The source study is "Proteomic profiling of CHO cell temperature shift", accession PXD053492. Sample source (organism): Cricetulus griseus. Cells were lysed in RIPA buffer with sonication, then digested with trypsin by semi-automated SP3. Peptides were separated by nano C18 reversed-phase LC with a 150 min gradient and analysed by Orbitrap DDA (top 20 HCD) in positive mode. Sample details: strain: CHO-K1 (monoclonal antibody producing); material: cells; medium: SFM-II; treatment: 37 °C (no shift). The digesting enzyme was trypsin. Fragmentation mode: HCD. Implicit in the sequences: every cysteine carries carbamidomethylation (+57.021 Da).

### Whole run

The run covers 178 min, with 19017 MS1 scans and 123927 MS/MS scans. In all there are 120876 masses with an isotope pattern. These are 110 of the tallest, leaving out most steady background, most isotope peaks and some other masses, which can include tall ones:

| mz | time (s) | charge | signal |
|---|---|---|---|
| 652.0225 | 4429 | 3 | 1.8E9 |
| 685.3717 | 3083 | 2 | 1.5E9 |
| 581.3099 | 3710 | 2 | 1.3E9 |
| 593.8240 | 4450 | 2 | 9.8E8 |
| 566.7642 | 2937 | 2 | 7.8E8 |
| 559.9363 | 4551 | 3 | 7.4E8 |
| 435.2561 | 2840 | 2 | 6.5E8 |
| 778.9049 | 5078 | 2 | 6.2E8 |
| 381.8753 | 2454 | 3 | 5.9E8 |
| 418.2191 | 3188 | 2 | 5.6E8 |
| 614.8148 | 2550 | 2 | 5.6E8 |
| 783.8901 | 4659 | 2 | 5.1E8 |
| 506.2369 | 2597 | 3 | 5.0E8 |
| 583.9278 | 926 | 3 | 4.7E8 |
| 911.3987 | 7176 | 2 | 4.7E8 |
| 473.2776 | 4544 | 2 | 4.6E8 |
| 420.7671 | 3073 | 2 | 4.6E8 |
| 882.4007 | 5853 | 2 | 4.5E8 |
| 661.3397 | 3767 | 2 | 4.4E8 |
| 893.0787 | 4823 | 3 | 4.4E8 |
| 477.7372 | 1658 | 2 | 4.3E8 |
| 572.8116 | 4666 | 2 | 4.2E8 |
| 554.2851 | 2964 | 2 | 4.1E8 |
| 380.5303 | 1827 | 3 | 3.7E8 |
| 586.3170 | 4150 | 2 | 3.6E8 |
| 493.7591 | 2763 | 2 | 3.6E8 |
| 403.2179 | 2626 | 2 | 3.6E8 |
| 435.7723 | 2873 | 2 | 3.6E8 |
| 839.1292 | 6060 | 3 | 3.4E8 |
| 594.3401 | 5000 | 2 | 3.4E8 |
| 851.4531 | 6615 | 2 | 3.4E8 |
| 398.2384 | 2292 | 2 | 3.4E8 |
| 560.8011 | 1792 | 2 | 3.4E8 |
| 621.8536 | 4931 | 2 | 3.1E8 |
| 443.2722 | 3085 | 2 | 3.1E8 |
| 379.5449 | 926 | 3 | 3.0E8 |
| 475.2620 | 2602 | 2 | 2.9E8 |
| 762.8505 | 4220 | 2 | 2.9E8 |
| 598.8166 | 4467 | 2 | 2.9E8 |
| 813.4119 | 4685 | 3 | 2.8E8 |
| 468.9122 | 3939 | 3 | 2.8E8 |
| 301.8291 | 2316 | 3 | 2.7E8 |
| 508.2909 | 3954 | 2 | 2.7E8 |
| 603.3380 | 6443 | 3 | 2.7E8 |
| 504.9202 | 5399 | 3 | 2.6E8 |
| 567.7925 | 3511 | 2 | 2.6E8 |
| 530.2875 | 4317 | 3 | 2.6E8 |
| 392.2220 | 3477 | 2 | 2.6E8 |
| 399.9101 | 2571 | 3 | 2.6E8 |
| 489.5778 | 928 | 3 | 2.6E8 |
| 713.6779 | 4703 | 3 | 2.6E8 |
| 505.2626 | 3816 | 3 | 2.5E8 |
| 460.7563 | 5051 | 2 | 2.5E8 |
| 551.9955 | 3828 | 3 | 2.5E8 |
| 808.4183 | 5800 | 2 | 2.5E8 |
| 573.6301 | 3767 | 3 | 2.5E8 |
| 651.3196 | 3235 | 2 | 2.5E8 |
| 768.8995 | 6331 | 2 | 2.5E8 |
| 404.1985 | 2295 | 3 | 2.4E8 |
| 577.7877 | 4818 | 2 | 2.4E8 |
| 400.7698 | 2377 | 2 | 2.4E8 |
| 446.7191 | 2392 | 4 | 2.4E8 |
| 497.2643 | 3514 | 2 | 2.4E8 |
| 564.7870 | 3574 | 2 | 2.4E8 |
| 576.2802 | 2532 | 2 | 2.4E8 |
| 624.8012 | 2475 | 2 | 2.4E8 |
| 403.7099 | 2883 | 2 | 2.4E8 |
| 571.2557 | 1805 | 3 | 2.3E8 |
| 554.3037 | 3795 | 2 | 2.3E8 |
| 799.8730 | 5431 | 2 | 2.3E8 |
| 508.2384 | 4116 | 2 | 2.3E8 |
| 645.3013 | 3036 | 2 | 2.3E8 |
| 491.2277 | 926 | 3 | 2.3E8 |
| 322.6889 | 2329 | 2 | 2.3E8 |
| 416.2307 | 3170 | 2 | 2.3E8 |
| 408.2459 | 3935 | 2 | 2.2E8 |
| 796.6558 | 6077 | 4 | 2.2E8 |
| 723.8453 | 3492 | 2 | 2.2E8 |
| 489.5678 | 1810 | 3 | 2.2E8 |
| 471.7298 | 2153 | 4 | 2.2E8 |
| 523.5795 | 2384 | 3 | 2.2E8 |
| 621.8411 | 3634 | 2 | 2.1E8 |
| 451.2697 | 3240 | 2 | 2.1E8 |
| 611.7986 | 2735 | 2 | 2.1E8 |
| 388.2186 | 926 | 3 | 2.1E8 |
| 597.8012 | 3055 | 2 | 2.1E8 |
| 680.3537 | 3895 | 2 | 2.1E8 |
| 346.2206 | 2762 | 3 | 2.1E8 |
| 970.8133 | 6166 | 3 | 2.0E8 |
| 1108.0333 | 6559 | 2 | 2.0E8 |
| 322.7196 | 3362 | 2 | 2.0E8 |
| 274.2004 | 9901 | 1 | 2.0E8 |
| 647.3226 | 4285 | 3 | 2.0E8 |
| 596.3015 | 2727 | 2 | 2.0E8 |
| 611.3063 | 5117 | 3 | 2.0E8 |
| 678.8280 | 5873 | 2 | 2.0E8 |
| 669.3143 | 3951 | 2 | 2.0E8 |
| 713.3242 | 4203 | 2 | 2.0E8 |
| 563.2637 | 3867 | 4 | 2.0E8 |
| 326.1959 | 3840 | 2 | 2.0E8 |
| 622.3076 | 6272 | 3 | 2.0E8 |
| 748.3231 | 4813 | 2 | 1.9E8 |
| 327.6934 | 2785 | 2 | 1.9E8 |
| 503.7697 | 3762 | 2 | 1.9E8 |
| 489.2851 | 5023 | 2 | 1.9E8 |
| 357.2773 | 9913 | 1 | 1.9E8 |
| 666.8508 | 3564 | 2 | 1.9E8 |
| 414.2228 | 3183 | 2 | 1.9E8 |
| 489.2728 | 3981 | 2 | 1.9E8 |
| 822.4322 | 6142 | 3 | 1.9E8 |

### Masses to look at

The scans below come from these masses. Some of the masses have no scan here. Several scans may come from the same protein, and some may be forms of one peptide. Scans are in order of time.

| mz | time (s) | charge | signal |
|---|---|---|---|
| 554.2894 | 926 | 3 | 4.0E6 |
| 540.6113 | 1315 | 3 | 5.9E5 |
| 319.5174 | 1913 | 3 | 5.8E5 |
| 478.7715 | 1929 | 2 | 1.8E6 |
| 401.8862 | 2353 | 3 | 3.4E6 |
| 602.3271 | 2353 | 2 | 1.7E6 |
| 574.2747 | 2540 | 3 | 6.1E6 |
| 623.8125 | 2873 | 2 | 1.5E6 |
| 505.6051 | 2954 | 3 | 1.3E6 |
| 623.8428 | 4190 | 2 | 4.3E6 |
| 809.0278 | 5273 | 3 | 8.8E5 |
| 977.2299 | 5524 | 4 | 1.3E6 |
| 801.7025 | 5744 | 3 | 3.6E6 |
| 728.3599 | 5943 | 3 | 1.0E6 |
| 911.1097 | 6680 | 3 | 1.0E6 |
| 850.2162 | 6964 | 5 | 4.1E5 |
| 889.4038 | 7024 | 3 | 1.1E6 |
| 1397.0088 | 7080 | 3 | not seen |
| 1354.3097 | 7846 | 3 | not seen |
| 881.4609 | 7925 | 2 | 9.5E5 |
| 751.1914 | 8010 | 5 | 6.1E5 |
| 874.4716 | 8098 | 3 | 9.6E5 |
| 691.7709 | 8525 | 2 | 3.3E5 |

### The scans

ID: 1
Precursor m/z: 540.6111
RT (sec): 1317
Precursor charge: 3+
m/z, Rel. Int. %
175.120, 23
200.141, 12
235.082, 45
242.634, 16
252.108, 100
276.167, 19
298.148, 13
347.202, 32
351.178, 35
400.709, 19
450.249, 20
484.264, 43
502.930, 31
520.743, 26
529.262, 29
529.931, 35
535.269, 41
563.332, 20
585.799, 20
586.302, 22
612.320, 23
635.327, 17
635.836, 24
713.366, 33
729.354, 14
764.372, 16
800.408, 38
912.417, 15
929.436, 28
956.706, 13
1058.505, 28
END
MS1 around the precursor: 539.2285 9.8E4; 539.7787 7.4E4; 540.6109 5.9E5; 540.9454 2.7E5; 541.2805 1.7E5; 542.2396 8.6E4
Fragment ions: 175.120 -> y1, 235.082 -> b2-NH3, 242.634 -> y4 2+, 252.108 -> b2, 276.167 -> y2, 298.148 -> y5-NH3 2+, 347.202 -> y3, 351.178 -> b3, 400.709 -> y7 2+, 450.249 -> b4, 484.264 -> y4, 520.743 -> y9-NH3 2+, 529.262 -> y9 2+, 563.332 -> b5, 585.799 -> y10 2+, 586.302 -> y10 2+ 13C, 612.320 -> y5, 635.327 -> y11 2+, 713.366 -> y6, 800.408 -> y7, 912.417 -> y8-NH3, 929.436 -> y8
First choice: NHVVLQESTQHATR (confidence 0.99)
Protein: CWF19-like protein 1 (Cwf19l1, A0A061IHC6)

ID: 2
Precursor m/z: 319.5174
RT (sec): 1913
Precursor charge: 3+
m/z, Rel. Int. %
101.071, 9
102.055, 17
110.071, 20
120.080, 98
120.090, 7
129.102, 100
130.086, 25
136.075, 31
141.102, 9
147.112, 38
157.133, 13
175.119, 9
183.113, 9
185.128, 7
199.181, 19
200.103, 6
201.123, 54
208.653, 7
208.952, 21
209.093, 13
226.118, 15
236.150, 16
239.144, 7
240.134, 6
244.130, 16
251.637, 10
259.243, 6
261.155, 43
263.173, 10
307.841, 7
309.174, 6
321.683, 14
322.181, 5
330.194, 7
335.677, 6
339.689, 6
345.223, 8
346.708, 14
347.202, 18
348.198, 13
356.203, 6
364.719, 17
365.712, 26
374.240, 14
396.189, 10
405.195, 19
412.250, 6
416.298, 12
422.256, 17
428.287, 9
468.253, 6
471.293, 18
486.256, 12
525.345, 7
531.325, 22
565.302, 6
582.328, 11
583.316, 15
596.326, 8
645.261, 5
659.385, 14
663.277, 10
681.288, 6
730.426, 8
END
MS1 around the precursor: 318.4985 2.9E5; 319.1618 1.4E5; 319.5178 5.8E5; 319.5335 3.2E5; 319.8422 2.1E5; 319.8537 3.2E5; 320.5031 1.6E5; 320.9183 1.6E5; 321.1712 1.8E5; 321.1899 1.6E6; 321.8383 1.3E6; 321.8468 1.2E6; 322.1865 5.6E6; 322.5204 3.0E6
Fragment ions: 102.055 -> imm(E), 129.102 -> y1-H2O, 130.086 -> y1-NH3, 147.112 -> y1, 201.123 -> a2, 236.150 -> y4 2+, 244.130 -> y2-NH3, 261.155 -> y2, 356.203 -> y6-NH3 2+, 364.719 -> y6 2+, 374.240 -> y3, 471.293 -> y4, 486.256 -> b4, 565.302 -> b5-H2O, 582.328 -> y5-H2O
First choice: DLKEPLNK (confidence 0.99)
Protein: Bcl-2-like protein 13 (Bcl2l13, G3HQ88)

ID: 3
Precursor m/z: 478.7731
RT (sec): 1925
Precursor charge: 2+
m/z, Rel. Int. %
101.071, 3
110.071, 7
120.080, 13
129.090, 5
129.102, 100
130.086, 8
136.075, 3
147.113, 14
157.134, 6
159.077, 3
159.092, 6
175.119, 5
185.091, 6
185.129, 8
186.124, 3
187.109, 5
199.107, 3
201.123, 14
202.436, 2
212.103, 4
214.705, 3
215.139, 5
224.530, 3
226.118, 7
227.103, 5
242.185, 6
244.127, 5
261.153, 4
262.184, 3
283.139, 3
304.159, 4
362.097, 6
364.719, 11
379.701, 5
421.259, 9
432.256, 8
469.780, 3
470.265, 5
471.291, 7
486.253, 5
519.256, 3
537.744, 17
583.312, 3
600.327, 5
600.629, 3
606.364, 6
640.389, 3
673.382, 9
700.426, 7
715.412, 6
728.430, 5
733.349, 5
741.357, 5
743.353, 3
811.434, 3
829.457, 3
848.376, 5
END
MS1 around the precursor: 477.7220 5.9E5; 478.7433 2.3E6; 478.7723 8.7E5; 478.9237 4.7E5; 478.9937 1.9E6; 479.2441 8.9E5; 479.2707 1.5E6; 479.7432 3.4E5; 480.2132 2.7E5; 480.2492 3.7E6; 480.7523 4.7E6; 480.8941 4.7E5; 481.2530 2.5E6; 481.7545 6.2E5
Same neutral mass as scan 2, in a different charge state and at about the same time. Recurring here: scan 2's b4, y1, y2, y4 and y6 2+.
Fragment ions: 129.102 -> y1-H2O, 130.086 -> y1-NH3, 147.113 -> y1, 201.123 -> a2, 244.127 -> y2-NH3, 261.153 -> y2, 364.719 -> y6 2+, 421.259 -> y7 2+, 470.265 -> prec-NH3 2+, 471.291 -> y4, 486.253 -> b4, 583.312 -> b5, 600.327 -> y5, 728.430 -> y6
First choice: DLKEPLNK (confidence 0.99)
Protein: Bcl-2-like protein 13 (Bcl2l13, G3HQ88)

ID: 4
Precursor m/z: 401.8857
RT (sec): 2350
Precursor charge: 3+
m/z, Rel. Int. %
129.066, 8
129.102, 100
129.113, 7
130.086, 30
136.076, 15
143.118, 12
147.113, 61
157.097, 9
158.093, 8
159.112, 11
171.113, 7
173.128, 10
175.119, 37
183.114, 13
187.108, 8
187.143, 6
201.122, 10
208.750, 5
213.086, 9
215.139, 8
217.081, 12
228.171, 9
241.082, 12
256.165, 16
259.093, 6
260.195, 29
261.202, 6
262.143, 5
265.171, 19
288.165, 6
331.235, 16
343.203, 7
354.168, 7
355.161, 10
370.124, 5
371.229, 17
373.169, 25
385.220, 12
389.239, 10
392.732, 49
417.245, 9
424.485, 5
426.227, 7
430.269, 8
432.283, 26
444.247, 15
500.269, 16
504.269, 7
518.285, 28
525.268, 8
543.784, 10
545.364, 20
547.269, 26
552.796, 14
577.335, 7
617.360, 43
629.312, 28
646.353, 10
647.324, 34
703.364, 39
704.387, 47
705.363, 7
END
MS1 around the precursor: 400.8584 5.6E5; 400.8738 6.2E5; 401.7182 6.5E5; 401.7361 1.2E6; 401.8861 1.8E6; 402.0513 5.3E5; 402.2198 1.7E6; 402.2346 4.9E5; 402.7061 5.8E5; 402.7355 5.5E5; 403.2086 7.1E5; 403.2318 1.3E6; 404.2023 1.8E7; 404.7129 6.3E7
Fragment ions: 129.102 -> y1-H2O, 130.086 -> y1-NH3, 147.113 -> y1, 228.171 -> b2, 260.195 -> y2, 371.229 -> y3-H2O, 389.239 -> y3, 444.247 -> b4, 500.269 -> y4-H2O, 518.285 -> y4, 543.784 -> y9-H2O 2+, 552.796 -> y9 2+, 629.312 -> y5-H2O, 647.324 -> y5
First choice: VKSEIEEELK (confidence 0.99)
Protein: Bcl-2-like protein 13 (Bcl2l13, G3HQ88)

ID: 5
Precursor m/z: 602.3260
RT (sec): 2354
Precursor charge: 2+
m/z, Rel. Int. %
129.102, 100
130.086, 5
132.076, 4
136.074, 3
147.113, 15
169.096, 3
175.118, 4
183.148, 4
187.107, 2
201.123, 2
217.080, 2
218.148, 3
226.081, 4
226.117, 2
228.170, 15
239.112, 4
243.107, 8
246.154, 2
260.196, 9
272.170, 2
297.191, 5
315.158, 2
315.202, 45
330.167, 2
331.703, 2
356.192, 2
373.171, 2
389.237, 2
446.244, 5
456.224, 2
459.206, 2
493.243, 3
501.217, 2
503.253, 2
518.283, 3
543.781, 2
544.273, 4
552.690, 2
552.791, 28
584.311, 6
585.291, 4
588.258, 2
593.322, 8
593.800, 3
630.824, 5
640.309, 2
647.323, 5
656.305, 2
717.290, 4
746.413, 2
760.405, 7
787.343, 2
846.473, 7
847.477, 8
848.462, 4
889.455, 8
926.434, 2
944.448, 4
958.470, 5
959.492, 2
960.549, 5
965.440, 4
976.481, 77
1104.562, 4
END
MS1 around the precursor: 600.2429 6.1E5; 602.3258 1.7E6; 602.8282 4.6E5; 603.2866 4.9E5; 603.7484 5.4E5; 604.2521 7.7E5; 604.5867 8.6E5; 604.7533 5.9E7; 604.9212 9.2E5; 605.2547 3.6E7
The same neutral mass as scan 4, at another charge and at about the same time. Shared peaks include scan 4's b2, y1, y2, y3, y4, y5 and y9 2+.
Fragment ions: 129.102 -> y1-H2O, 130.086 -> y1-NH3, 147.113 -> y1, 217.080 -> int. SE, 228.170 -> b2, 260.196 -> y2, 297.191 -> b3-H2O, 315.158 -> y5-H2O 2+, 315.202 -> b3, 330.167 -> int. SEI, 389.237 -> y3, 459.206 -> int. SEIE, 501.217 -> int. EIEE, 518.283 -> y4, 543.781 -> y9-H2O 2+, 544.273 -> y9-NH3 2+, 552.791 -> y9 2+, 593.322 -> prec-H2O 2+, 647.323 -> y5, 760.405 -> y6, 889.455 -> y7, 926.434 -> b8-H2O, 944.448 -> b8, 958.470 -> y8-H2O, 976.481 -> y8
First choice: VKSEIEEELK (confidence 0.99)
Protein: Bcl-2-like protein 13 (Bcl2l13, G3HQ88)

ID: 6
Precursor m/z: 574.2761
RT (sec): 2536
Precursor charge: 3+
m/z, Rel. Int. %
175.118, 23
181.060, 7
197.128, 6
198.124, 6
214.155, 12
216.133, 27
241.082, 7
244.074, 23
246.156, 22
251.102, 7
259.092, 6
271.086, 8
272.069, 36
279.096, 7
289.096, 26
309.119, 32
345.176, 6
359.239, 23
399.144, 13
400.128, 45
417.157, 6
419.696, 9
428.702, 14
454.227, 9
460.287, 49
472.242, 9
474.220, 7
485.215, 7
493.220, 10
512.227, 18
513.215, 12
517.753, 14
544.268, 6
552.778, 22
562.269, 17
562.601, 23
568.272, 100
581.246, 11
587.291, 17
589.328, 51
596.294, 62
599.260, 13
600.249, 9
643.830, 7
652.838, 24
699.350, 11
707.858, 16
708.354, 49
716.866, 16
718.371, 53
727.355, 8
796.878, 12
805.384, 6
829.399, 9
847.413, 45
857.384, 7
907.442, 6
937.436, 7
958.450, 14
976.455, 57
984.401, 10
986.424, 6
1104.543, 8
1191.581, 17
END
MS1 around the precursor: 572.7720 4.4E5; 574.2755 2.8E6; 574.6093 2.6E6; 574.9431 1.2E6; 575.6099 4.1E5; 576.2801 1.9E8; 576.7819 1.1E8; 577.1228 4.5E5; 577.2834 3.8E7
Fragment ions: 175.118 -> y1, 198.124 -> int. SK-H2O, 216.133 -> int. SK, 241.082 -> int. EE-H2O, 246.156 -> y2, 259.092 -> int. EE, 271.086 -> b2-H2O, 272.069 -> b2-NH3, 289.096 -> b2, 345.176 -> int. SKE, 359.239 -> y3, 399.144 -> b3-H2O, 400.128 -> b3-NH3, 417.157 -> b3, 428.702 -> b7-H2O 2+, 460.287 -> y4, 474.220 -> int. SKEE, 493.220 -> b8-H2O 2+, 512.227 -> b4-H2O, 513.215 -> b4-NH3, 544.268 -> y9-NH3 2+, 552.778 -> y9 2+, 568.272 -> prec-H2O 3+, 587.291 -> y10-H2O 2+, 589.328 -> y5, 596.294 -> y10 2+, 599.260 -> b5-H2O, 600.249 -> b5-NH3, 643.830 -> y11-H2O 2+, 652.838 -> y11 2+, 707.858 -> y12-H2O 2+, 708.354 -> y12-NH3 2+, 716.866 -> y12 2+, 718.371 -> y6, 727.355 -> b6-H2O, 796.878 -> y13 2+, 829.399 -> y7-H2O, 847.413 -> y7, 857.384 -> b7-NH3, 958.450 -> y8-H2O, 976.455 -> y8, 986.424 -> b8-NH3, 1104.543 -> y9, 1191.581 -> y10
First choice: QCQISKEEEETLAR (confidence 0.99)
Protein: CWF19-like protein 1 (Cwf19l1, A0A061IHC6)

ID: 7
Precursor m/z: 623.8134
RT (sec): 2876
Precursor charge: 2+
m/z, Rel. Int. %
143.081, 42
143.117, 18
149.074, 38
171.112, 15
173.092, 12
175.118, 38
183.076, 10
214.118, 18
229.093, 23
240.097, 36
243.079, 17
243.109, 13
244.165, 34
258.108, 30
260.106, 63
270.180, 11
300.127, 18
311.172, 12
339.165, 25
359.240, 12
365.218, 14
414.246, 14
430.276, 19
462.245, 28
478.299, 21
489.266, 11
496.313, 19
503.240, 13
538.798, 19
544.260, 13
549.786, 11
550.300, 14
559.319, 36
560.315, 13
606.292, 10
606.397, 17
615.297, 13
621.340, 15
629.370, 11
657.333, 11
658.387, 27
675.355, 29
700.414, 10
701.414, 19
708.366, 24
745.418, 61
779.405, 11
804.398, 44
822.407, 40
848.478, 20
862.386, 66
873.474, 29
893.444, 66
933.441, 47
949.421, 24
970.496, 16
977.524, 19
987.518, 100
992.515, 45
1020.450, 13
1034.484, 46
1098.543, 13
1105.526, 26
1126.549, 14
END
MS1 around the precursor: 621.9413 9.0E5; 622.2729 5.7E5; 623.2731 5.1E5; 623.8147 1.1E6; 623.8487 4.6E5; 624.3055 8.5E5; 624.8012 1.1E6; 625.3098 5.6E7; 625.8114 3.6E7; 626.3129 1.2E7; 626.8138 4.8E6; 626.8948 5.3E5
Fragment ions: 175.118 -> y1, 243.079 -> b2-NH3, 260.106 -> b2, 359.240 -> y3, 430.276 -> y4, 559.319 -> y5, 615.297 -> prec-NH3 2+, 658.387 -> y6, 745.418 -> y7, 873.474 -> y8, 970.496 -> y9-NH3, 987.518 -> y9, 1098.543 -> y10-NH3
First choice: MQNQSVEAALR (confidence 0.99)
Protein: NF-kappa-B essential modulator (H671_xg20765, A0A061HX16)

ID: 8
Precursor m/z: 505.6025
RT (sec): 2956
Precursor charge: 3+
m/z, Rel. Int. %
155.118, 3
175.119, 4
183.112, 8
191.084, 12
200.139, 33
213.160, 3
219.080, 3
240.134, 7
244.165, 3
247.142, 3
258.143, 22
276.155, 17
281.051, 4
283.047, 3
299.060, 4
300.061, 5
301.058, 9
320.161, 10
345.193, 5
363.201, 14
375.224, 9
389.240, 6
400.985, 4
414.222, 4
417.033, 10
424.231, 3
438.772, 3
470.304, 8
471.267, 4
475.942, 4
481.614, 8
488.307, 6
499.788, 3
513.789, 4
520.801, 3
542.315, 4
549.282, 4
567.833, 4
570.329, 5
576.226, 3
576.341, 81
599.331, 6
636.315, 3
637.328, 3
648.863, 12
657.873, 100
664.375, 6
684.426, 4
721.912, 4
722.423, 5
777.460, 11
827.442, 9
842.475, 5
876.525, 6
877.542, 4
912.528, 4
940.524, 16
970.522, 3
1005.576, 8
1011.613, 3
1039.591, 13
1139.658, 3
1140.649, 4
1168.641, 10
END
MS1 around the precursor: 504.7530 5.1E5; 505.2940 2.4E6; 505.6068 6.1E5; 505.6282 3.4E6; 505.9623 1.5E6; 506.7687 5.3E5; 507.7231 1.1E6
Fragment ions: 191.084 -> a2, 219.080 -> b2, 244.165 -> y2, 542.315 -> y9 2+, 599.331 -> y10 2+, 636.315 -> b11 2+, 648.863 -> y11 2+, 842.475 -> y7, 970.522 -> y8
First choice: SMVNLQIQKDNPK (confidence 0.90)
Protein: CDGSH iron-sulfur domain-containing protein 2 (Cisd1, A0A9J7J643)

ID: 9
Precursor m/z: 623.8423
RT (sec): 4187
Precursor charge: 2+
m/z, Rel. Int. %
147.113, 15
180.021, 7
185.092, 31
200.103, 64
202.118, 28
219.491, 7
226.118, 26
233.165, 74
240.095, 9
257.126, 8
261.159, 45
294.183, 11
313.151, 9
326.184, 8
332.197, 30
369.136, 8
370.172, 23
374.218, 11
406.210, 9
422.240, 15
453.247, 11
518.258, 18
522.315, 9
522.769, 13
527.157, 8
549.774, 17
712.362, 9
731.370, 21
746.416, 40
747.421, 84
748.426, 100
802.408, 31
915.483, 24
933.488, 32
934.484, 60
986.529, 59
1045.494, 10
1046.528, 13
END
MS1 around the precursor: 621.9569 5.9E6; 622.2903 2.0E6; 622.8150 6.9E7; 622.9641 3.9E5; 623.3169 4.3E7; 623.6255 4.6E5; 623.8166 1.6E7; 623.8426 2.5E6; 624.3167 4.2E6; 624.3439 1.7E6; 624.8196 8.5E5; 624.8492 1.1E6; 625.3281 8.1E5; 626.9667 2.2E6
Fragment ions: 147.113 -> y1, 233.165 -> a2, 261.159 -> b2, 332.197 -> b3, 518.258 -> y5, 731.370 -> y7, 802.408 -> y8, 915.483 -> y9, 986.529 -> y10
First choice: FIALANVGNAEK (confidence 0.99)
Protein: CWF19-like protein 1 (Cwf19l1, A0A061IHC6)

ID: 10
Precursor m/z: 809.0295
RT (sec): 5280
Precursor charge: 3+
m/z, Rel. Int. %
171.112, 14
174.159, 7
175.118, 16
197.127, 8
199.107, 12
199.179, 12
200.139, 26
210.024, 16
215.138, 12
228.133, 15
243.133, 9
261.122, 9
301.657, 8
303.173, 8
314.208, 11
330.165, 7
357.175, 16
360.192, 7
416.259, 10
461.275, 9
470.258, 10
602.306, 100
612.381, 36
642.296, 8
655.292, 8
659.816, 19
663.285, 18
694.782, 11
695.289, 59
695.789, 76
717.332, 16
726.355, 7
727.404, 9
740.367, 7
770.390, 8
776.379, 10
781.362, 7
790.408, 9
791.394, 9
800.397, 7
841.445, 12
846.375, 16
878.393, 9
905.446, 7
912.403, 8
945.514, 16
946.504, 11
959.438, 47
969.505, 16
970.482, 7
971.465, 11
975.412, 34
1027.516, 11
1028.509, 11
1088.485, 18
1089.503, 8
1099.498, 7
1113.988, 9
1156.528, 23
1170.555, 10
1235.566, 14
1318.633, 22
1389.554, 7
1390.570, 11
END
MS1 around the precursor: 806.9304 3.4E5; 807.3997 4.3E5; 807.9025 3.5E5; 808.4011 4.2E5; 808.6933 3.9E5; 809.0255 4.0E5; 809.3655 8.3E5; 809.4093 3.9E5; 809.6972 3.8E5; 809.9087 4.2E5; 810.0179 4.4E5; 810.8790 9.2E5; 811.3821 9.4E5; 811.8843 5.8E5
Fragment ions: 171.112 -> a2, 175.118 -> y1, 199.107 -> b2, 301.657 -> y5 2+, 602.306 -> y5, 717.332 -> y6, 846.375 -> y7, 975.412 -> y8, 1113.988 -> y19 2+, 1235.566 -> y10
First choice: TPSGAEKPDFCFLEEDPGICR (confidence 0.90)
Protein: Calcitonin gene-related peptide type 1 receptor (I79_013440, G3HRJ5)

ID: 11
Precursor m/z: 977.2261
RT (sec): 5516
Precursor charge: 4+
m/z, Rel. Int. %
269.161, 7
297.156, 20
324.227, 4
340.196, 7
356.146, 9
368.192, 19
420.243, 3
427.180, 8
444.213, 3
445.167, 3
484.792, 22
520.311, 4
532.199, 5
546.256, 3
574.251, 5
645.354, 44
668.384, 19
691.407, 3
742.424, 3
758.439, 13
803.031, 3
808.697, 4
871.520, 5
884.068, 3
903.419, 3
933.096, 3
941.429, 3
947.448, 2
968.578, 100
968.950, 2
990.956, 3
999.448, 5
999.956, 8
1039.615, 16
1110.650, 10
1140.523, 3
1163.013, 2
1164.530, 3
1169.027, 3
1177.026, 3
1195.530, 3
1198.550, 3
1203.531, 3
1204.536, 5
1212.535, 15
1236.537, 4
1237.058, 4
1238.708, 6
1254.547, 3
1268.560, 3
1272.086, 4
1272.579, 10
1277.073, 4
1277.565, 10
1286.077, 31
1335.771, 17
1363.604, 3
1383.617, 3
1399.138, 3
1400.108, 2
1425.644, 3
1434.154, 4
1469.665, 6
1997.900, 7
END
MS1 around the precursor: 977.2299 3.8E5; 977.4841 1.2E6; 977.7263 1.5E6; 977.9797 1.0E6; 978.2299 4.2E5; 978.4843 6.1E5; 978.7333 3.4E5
Fragment ions: 297.156 -> int. PGAA, 324.227 -> int. PLL, 356.146 -> int. PEE, 368.192 -> int. PGAAA, 420.243 -> y4, 427.180 -> int. PEEA, 445.167 -> b4, 484.792 -> y9 2+, 520.311 -> y10 2+, 532.199 -> b5, 574.251 -> int. PEEAF, 645.354 -> y6, 668.384 -> y14 2+, 758.439 -> y7, 808.697 -> b22 3+, 871.520 -> y8, 968.578 -> y9, 999.448 -> b18 2+, 999.956 -> b18 2+ 13C, 1039.615 -> y10, 1110.650 -> y11, 1177.026 -> b21 2+, 1203.531 -> b22-H2O 2+, 1212.535 -> b22 2+, 1238.708 -> y13, 1277.073 -> b23-H2O 2+, 1277.565 -> b23-NH3 2+, 1286.077 -> b23 2+, 1335.771 -> y14, 1383.617 -> b13, 1425.644 -> b27-NH3 2+, 1434.154 -> b27 2+, 1469.665 -> b28 2+, 1997.900 -> b18
First choice: SENNSSNSDIVHVEKEEVPEEAFPGAAAPLLPQTTAK (confidence 0.90)
Protein: Bcl-2-like protein 13 (Bcl2l13, G3HQ88)

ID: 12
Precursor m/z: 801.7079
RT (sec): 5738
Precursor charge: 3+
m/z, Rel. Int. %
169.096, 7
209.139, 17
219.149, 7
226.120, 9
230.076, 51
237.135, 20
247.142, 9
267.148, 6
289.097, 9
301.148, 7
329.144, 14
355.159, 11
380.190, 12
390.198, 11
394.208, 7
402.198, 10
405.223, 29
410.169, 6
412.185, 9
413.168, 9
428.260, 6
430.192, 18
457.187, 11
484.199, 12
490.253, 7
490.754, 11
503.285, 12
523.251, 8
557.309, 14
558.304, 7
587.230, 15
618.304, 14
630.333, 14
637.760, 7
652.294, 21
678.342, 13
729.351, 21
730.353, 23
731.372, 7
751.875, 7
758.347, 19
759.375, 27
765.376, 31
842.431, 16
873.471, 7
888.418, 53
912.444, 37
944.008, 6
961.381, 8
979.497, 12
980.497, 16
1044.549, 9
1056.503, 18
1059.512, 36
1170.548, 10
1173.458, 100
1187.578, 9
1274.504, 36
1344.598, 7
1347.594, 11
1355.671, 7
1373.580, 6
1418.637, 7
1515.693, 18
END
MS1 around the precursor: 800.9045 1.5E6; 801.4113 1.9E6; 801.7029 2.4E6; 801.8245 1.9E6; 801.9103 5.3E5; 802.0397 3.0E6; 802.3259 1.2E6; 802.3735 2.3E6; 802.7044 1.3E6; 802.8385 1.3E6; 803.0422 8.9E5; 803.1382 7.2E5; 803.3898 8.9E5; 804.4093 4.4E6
Fragment ions: 169.096 -> int. PA, 209.139 -> a2, 226.120 -> int. PQ, 237.135 -> b2, 289.097 -> int. CQ, 301.148 -> y5-NH3 2+, 355.159 -> int. PQE, 380.190 -> b7 2+, 390.198 -> y3, 394.208 -> int. PAPQ, 405.223 -> b4, 410.169 -> int. FFD, 457.187 -> int. PACQ, 484.199 -> int. PQEE, 503.285 -> y4, 523.251 -> int. FFDL, 618.304 -> y5, 630.333 -> b6, 652.294 -> int. PAPQEE, 758.347 -> y12 2+, 759.375 -> b7, 765.376 -> y6, 888.418 -> b8, 912.444 -> y7, 1056.503 -> b10, 1059.512 -> y8, 1170.548 -> y9-NH3, 1187.578 -> y9, 1344.598 -> b12, 1347.594 -> y10, 1418.637 -> y11, 1515.693 -> y12
First choice: HVPAPQEEPACQFFFDLNEK (confidence 0.99)
Protein: CWF19-like protein 1 (Cwf19l1, A0A061IHC6)

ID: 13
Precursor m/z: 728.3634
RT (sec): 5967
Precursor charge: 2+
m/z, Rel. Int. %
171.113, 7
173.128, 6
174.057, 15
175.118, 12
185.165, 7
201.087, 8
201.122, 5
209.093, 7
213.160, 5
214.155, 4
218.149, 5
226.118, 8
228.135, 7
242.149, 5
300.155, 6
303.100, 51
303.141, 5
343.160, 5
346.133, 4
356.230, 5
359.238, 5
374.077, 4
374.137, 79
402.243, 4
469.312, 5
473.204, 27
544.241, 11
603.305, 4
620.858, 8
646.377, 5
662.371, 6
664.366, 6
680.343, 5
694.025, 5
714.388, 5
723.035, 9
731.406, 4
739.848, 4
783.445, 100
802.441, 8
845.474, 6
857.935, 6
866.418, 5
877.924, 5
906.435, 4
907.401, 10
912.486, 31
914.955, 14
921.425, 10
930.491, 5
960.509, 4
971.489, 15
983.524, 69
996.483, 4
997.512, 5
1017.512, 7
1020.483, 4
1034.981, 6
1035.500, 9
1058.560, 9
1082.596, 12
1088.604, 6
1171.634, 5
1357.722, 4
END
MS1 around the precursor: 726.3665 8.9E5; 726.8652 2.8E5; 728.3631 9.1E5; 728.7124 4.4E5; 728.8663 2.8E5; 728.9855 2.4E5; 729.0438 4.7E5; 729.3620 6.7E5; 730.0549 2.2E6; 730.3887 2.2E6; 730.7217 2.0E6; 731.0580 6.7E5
Fragment ions: 171.113 -> int. AV, 174.057 -> b1, 175.118 -> y1, 201.087 -> int. EA, 228.135 -> int. NL, 242.149 -> int. AVA, 300.155 -> int. EAV, 303.100 -> b2, 374.137 -> b3, 402.243 -> y4, 473.204 -> b4, 544.241 -> b5, 783.445 -> y8, 912.486 -> y9, 983.524 -> y10, 1082.596 -> y11
First choice: [+42.0106]-MEAVAEPGNLAGVR (confidence 0.99)
Protein: Cytosolic Fe-S cluster assembly factor NUBP2 (Nubp2, G3HBP1)

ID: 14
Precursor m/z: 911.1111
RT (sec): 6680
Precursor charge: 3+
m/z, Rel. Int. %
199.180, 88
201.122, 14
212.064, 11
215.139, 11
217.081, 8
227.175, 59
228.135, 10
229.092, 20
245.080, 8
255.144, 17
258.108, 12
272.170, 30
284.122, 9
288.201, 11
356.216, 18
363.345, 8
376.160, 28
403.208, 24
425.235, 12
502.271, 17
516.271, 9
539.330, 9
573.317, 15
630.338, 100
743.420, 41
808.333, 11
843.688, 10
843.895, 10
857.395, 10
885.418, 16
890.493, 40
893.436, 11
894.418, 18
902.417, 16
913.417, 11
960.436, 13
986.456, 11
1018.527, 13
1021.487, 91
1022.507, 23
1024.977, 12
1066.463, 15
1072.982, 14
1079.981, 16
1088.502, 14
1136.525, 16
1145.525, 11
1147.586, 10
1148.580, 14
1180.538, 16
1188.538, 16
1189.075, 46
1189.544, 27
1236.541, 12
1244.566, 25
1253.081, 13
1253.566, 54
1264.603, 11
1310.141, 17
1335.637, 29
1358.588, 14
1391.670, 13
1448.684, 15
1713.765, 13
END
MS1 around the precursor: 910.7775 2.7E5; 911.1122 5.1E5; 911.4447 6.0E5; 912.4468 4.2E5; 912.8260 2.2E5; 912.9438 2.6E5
Fragment ions: 199.180 -> a2, 201.122 -> int. SL, 217.081 -> int. ES, 227.175 -> b2, 228.135 -> int. GAV, 255.144 -> y2-NH3, 258.108 -> int. QE, 272.170 -> y2, 356.216 -> b3, 403.208 -> y3, 425.235 -> b4-H2O, 502.271 -> y4, 573.317 -> y5, 630.338 -> y6, 743.420 -> y7, 857.395 -> b14 2+, 890.493 -> y8, 893.436 -> y15-H2O 2+, 902.417 -> y15 2+, 1079.981 -> b18 2+, 1088.502 -> y18 2+, 1136.525 -> y19-NH3 2+, 1147.586 -> y10, 1148.580 -> y10 13C, 1188.538 -> y20 2+, 1244.566 -> y21-NH3 2+, 1253.081 -> y21 2+, 1391.670 -> y12, 1713.765 -> b14
First choice: LLESLQEN[+0.9840]HFQEDEQFLGAVMPR (confidence 0.45); alternatively LLESLQ[+0.9840]ENHFQEDEQFLGAVMPR (confidence 0.20); alternatively LLESLQENHFQEDEQFLGAVMPR selected as M+1 (confidence 0.20); alternatively something else (confidence 0.15)
Protein: Selenide, water dikinase 1 (Sephs1, G3GVQ8)

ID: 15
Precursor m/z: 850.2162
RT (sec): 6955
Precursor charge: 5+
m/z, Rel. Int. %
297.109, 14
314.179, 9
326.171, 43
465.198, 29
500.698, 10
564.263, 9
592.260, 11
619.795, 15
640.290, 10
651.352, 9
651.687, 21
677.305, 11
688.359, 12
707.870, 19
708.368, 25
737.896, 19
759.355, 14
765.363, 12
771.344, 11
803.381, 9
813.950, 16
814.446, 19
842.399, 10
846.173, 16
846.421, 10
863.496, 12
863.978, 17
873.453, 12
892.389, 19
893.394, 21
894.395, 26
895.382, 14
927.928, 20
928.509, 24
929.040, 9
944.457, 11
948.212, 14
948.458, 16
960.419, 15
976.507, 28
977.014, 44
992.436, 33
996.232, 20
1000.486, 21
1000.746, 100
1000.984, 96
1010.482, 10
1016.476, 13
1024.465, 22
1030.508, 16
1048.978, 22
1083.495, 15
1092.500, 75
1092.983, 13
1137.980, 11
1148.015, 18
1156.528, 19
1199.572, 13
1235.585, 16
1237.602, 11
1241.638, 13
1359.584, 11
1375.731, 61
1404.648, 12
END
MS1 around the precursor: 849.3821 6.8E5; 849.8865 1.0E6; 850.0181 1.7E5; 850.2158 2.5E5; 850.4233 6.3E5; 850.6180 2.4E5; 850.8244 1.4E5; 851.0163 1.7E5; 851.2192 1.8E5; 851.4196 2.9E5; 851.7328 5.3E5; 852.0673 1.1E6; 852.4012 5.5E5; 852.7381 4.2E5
Fragment ions: 651.687 -> y17 3+, 708.368 -> y12 2+, 814.446 -> y14 2+, 863.978 -> y15 2+, 928.509 -> y16 2+, 1148.015 -> b20 2+, 1241.638 -> y22 2+
First choice: TFPLCFDDHDPAVIHENASQPEVLVPIRLDMEIDGQ[+0.9840]K (confidence 0.40); alternatively something else (confidence 0.60)
Protein: SWI/SNF-related matrix-associated actin-dependent regulator of chromatin subfamily B member 1 (Smarcb1, A0A9J7J8J1), if the peptide is right

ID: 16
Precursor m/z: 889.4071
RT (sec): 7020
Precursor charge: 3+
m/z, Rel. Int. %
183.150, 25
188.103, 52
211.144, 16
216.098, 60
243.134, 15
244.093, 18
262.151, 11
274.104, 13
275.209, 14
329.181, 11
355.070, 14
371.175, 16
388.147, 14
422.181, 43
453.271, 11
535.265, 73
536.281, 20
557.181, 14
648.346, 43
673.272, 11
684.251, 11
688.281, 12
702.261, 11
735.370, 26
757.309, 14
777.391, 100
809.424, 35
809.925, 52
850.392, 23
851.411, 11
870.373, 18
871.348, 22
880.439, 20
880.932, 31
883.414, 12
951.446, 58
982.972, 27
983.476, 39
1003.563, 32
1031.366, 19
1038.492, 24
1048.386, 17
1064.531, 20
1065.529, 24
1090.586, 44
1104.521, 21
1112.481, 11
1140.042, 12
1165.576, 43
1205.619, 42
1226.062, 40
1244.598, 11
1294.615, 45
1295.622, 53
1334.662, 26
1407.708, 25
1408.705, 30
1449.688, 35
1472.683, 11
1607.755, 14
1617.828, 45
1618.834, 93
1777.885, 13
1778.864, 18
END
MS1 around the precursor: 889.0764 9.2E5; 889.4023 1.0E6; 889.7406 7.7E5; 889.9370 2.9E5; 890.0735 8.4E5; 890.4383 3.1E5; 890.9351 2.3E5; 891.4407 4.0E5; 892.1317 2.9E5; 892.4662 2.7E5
Fragment ions: 188.103 -> a2, 216.098 -> b2, 244.093 -> int. GDA, 274.104 -> int. TGD, 275.209 -> y2, 371.175 -> int. CPL, 388.147 -> b4, 453.271 -> int. PLLE, 557.181 -> b6-NH3, 684.251 -> b7-H2O, 702.261 -> b7, 735.370 -> y6, 809.424 -> y14 2+, 809.925 -> y14 2+ 13C, 850.392 -> y7, 880.439 -> y15-H2O 2+, 880.932 -> y15-NH3 2+, 883.414 -> prec-NH3 3+, 951.446 -> y8, 1031.366 -> b9-NH3, 1048.386 -> b9, 1064.531 -> y9, 1065.529 -> y9 13C, 1165.576 -> y10, 1294.615 -> y11, 1295.622 -> y11 13C, 1407.708 -> y12, 1408.705 -> y12 13C, 1617.828 -> y14, 1618.834 -> y14 13C, 1777.885 -> y15
First choice: NTGDADQWCPLLETLTDAEMEKK selected as M+1 (confidence 0.50); alternatively something else (confidence 0.50)
Protein: SWI/SNF-related matrix-associated actin-dependent regulator of chromatin subfamily B member 1 (Smarcb1, A0A9J7J8J1), if the peptide is right

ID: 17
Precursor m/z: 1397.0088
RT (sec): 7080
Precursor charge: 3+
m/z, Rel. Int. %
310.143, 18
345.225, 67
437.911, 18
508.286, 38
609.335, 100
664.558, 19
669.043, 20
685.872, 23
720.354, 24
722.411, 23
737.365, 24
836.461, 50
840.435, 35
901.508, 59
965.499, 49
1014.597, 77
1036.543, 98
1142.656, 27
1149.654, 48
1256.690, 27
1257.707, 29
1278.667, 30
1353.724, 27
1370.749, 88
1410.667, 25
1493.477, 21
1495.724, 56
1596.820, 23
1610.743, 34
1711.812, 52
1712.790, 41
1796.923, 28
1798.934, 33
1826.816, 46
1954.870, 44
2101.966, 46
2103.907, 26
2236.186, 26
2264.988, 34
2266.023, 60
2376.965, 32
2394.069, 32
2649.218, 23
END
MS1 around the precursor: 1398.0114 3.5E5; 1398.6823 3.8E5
Fragment ions: 345.225 -> y3, 508.286 -> y4, 609.335 -> y5, 685.872 -> b13 2+, 722.411 -> y6, 836.461 -> y7, 840.435 -> b16-H2O 2+, 901.508 -> b8, 965.499 -> y8, 1014.597 -> b9, 1036.543 -> y9, 1142.656 -> b11, 1256.690 -> b12, 1278.667 -> y11, 1353.724 -> b13-NH3, 1370.749 -> b13, 1495.724 -> y13, 1596.820 -> b15, 1610.743 -> y14, 1711.812 -> y15, 1796.923 -> b17, 1826.816 -> y16, 1954.870 -> y17, 2101.966 -> y18, 2264.988 -> y19
First choice: KAPIQTYVLGANNPETVQYFQDTDGCELAENITYLGR (confidence 0.99)
Protein: CWF19-like protein 1 (Cwf19l1, A0A061IHC6)

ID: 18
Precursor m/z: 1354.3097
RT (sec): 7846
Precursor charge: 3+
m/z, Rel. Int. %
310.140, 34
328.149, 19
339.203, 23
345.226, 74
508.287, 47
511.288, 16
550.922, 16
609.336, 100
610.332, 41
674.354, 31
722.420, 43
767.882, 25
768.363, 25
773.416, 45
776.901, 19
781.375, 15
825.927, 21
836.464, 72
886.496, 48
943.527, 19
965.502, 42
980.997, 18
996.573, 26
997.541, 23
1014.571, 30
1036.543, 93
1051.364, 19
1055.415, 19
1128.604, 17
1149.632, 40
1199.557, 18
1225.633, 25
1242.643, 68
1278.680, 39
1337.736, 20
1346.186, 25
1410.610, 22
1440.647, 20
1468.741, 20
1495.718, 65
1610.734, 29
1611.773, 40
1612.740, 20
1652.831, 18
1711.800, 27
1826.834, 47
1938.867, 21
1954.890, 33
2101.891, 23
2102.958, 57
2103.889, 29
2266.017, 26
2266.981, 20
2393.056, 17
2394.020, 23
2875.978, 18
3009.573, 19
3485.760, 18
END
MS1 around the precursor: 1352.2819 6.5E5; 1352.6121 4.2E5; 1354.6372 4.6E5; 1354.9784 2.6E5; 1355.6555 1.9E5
Relative to scan 17, the neutral mass is about 128.10 Da lighter. Recurring here: that scan's y8, y9, y11, y13, y14, y15, y16 and y17. Shifted by that mass: that scan's b8 to 773.416 (b7 here), b9 to 886.496 (b8 here), b11 to 1014.571 (b10 here), b12 to 1128.604 (b11 here), b13 to 1242.643 (b12 here).
Fragment ions: 310.140 -> int. PET-H2O, 328.149 -> int. PET, 339.203 -> int. PIQ, 345.226 -> y3, 508.287 -> y4, 511.288 -> b5, 609.336 -> y5, 674.354 -> b6, 722.420 -> y6, 773.416 -> b7, 836.464 -> y7, 886.496 -> b8, 943.527 -> b9, 965.502 -> y8, 997.541 -> b10-NH3, 1014.571 -> b10, 1036.543 -> y9, 1128.604 -> b11, 1149.632 -> y10, 1225.633 -> b12-NH3, 1242.643 -> b12, 1278.680 -> y11, 1468.741 -> b14, 1495.718 -> y13, 1610.734 -> y14, 1711.800 -> y15, 1826.834 -> y16, 1954.890 -> y17, 2393.056 -> y20
First choice: APIQTYVLGANNPETVQYFQDTDGCELAENITYLGR (confidence 0.99)
Protein: CWF19-like protein 1 (Cwf19l1, A0A061IHC6)

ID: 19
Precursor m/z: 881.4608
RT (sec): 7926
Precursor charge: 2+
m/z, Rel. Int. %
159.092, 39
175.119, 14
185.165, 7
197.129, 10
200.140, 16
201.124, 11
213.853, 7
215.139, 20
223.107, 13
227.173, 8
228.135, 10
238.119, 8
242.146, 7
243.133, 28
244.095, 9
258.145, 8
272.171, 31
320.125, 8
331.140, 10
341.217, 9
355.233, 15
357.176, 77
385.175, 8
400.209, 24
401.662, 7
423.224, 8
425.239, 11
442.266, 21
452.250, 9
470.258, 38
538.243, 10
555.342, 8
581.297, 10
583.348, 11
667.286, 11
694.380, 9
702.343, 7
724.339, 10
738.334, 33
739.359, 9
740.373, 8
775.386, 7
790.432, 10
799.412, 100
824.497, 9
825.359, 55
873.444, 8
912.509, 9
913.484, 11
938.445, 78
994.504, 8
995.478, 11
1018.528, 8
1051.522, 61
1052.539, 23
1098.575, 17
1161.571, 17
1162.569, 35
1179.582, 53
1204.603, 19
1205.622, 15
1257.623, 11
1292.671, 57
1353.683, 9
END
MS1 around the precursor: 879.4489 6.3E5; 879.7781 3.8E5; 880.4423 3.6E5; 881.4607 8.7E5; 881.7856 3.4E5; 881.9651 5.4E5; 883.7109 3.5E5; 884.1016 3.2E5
Fragment ions: 200.140 -> int. NL-CO, 201.124 -> int. LS, 215.139 -> a2, 227.173 -> int. LL, 228.135 -> int. NL, 243.133 -> b2, 258.145 -> y2-H2O, 341.217 -> int. NLL, 355.233 -> int. LLQ, 357.176 -> b3, 423.224 -> y3, 442.266 -> a4, 452.250 -> b4-H2O, 470.258 -> b4, 538.243 -> y4, 581.297 -> y10-H2O 2+, 583.348 -> b5, 667.286 -> y5, 694.380 -> b6-NH3, 738.334 -> y6, 824.497 -> b7, 825.359 -> y7, 938.445 -> y8, 1051.522 -> y9, 1161.571 -> y10-H2O, 1162.569 -> y10-NH3, 1179.582 -> y10, 1292.671 -> y11
First choice: LENLLQLLSAEDFEK (confidence 0.99)
Protein: Dedicator of cytokinesis protein 8 isoform X2 (Dock8, A0A9J7JGN6)

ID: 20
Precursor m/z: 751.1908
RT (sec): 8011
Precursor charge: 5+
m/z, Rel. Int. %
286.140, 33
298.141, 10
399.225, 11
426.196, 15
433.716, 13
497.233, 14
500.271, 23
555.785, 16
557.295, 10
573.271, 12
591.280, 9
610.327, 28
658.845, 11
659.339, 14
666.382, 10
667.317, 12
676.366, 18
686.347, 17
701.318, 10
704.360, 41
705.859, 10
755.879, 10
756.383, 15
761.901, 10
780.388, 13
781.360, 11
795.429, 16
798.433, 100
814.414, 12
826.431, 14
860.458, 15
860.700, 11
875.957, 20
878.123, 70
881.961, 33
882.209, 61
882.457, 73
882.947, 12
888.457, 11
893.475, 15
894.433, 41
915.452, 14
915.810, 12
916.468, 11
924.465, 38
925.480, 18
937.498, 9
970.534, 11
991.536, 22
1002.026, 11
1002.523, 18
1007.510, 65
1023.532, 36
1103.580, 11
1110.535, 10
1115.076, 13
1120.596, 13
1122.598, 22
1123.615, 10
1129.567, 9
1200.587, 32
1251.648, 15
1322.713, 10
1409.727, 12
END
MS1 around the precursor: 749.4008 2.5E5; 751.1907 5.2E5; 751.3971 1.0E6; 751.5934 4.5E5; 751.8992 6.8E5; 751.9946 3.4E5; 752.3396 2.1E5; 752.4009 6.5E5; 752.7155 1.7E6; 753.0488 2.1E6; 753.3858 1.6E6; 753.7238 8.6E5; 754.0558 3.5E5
Fragment ions: 399.225 -> int. AEVV, 666.382 -> y5, 761.901 -> y13 2+, 781.360 -> b8, 795.429 -> y6, 826.431 -> y14 2+, 875.957 -> y15 2+, 878.123 -> y23 3+, 894.433 -> b9, 915.810 -> y24 3+, 924.465 -> y7, 925.480 -> y16 2+, 1007.510 -> b10, 1023.532 -> y8, 1120.596 -> b11, 1122.598 -> y9, 1251.648 -> y10, 1409.727 -> y12
First choice: GGLSDDHVLILPIGHYQSVVELSAEVVEEVEKYK (confidence 0.90)
Protein: CWF19-like protein 1 (Cwf19l1, A0A061IHC6)

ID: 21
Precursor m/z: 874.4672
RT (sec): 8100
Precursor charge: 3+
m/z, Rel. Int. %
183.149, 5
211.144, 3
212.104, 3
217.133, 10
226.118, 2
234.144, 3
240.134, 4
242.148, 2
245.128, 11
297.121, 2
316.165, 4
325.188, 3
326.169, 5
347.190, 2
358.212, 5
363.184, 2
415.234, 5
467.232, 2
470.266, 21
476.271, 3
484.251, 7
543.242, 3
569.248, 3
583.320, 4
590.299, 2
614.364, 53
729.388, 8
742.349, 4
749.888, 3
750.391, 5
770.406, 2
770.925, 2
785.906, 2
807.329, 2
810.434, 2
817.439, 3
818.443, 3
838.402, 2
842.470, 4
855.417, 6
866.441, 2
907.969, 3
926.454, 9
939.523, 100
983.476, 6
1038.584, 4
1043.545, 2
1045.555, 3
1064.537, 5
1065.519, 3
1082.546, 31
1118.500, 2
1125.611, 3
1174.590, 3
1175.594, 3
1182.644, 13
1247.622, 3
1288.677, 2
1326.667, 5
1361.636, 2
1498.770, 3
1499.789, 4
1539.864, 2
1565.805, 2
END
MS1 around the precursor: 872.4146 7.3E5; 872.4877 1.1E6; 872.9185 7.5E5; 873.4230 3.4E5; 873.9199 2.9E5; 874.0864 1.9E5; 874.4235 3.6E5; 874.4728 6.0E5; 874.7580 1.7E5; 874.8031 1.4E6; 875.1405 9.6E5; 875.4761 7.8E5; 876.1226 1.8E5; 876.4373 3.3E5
Fragment ions: 183.149 -> int. PL-CO, 211.144 -> int. PL, 217.133 -> int. PF-CO, 226.118 -> int. PQ, 242.148 -> int. QL, 245.128 -> int. PF, 325.188 -> int. AGVP, 326.169 -> int. PLD, 358.212 -> int. PFL, 415.234 -> int. PFLG, 470.266 -> y8 2+, 543.242 -> b6, 583.320 -> y11-NH3 2+, 614.364 -> y5, 729.388 -> y6, 838.402 -> b9-NH3, 842.470 -> y7, 855.417 -> b9, 926.454 -> b10, 939.523 -> y8, 983.476 -> b11, 1038.584 -> y9, 1064.537 -> b12-H2O, 1065.519 -> b12-NH3, 1082.546 -> b12, 1125.611 -> y10, 1182.644 -> y11, 1326.667 -> b14, 1539.864 -> y14, 1565.805 -> b17-H2O
First choice: GGGEELAQLAGVPFLGSVPLDPQLTR (confidence 0.99)
Protein: Cytosolic Fe-S cluster assembly factor NUBP2 (Nubp2, G3HBP1)
Probable co-eluting peptide: MTMDTGGIPFAPNLEDINNILESK, charge 3, m/z 874.09; its peaks: 234.144 -> y2, 363.184 -> y3, 476.271 -> y4, 817.439 -> y7, 1045.555 -> y9, 1174.590 -> y10, 1498.770 -> y13

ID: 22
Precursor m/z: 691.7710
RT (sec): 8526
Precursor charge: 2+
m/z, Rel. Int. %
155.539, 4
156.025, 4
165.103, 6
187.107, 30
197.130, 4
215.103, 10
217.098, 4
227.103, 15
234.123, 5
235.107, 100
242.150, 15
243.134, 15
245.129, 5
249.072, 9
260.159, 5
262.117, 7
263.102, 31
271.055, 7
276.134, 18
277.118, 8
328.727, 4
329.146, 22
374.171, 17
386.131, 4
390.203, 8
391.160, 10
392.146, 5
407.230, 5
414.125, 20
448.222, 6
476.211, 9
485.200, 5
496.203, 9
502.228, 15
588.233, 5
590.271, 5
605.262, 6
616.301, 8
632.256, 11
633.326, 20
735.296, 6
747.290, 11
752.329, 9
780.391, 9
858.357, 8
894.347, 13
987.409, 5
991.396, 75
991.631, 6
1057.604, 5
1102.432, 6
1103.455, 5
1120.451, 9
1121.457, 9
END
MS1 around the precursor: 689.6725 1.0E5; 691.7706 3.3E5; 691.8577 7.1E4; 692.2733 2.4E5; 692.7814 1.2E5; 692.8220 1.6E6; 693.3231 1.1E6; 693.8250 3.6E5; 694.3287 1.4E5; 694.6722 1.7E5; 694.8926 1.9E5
Fragment ions: 156.025 -> y1, 227.103 -> int. EP, 235.107 -> a2, 245.129 -> int. PF, 263.102 -> b2, 271.055 -> y2, 277.118 -> int. FE, 374.171 -> int. FEP, 392.146 -> b3, 632.256 -> y5, 747.290 -> y6, 894.347 -> y7, 991.396 -> y8, 1102.432 -> y9-H2O, 1120.451 -> y9, 1121.457 -> y9 13C
First choice: DFEPFDFTLDD + a sodium ion in place of a proton (+21.982 Da) (site open) (confidence 0.90)
Protein: CWF19-like protein 1 (Cwf19l1, A0A061IHC6)

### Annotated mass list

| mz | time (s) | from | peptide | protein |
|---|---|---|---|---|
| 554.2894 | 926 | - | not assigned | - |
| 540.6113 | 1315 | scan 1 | NHVVLQESTQHATR | Cwf19l1 |
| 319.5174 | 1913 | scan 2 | DLKEPLNK | Bcl2l13 |
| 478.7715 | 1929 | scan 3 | DLKEPLNK | Bcl2l13 |
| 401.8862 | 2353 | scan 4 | VKSEIEEELK | Bcl2l13 |
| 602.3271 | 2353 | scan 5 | VKSEIEEELK | Bcl2l13 |
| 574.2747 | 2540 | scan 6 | QCQISKEEEETLAR | Cwf19l1 |
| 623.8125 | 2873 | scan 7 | MQNQSVEAALR | NF-kappa-B essential modulator (A0A061HX16) |
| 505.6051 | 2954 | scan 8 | SMVNLQIQKDNPK | Cisd1 |
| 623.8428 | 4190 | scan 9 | FIALANVGNAEK | Cwf19l1 |
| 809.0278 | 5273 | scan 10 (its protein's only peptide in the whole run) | TPSGAEKPDFCFLEEDPGICR | Calcitonin gene-related peptide type 1 receptor (G3HRJ5) (rests on one peptide) |
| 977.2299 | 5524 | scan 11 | SENNSSNSDIVHVEKEEVPEEAFPGAAAPLLPQTTAK | Bcl2l13 |
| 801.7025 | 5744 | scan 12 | HVPAPQEEPACQFFFDLNEK | Cwf19l1 |
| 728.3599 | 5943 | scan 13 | [+42.0106]-MEAVAEPGNLAGVR | Nubp2 |
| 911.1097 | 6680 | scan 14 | LLESLQEN[+0.9840]HFQEDEQFLGAVMPR (modification uncertain) | Sephs1 |
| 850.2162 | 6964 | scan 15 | TFPLCFDDHDPAVIHENASQPEVLVPIRLDMEIDGQ[+0.9840]K (only a guess) | Smarcb1, if the peptide is right |
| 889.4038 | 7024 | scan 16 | NTGDADQWCPLLETLTDAEMEKK selected as M+1 (uncertain) | Smarcb1, if the peptide is right |
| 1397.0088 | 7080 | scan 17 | KAPIQTYVLGANNPETVQYFQDTDGCELAENITYLGR | Cwf19l1 |
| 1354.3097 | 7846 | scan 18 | APIQTYVLGANNPETVQYFQDTDGCELAENITYLGR | Cwf19l1 |
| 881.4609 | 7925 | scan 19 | LENLLQLLSAEDFEK | Dock8 |
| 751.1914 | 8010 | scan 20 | GGLSDDHVLILPIGHYQSVVELSAEVVEEVEKYK | Cwf19l1 |
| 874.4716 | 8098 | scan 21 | GGGEELAQLAGVPFLGSVPLDPQLTR | Nubp2 |
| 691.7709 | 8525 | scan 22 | DFEPFDFTLDD with a sodium ion in place of a proton (+21.982 Da) (unlocalised) | Cwf19l1 |

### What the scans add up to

- Scans 1, 6, 9, 12, 17, 18, 20 and 22: 8 peptides of CWF19-like protein 1 (Cwf19l1, A0A061IHC6). These scans cover residues 62-98, 209-234, 278-297, 355-388, 509-522 and 527-537 of its 537 residues.
- Scans 2, 3, 4, 5 and 11: 3 peptides of Bcl-2-like protein 13 (Bcl2l13, G3HQ88). These scans cover residues 56-65, 111-118 and 295-331 of its 433 residues.
- Scans 13 and 21: 2 peptides of Cytosolic Fe-S cluster assembly factor NUBP2 (Nubp2, G3HBP1). These scans cover residues 1-14 and 209-234 of its 271 residues.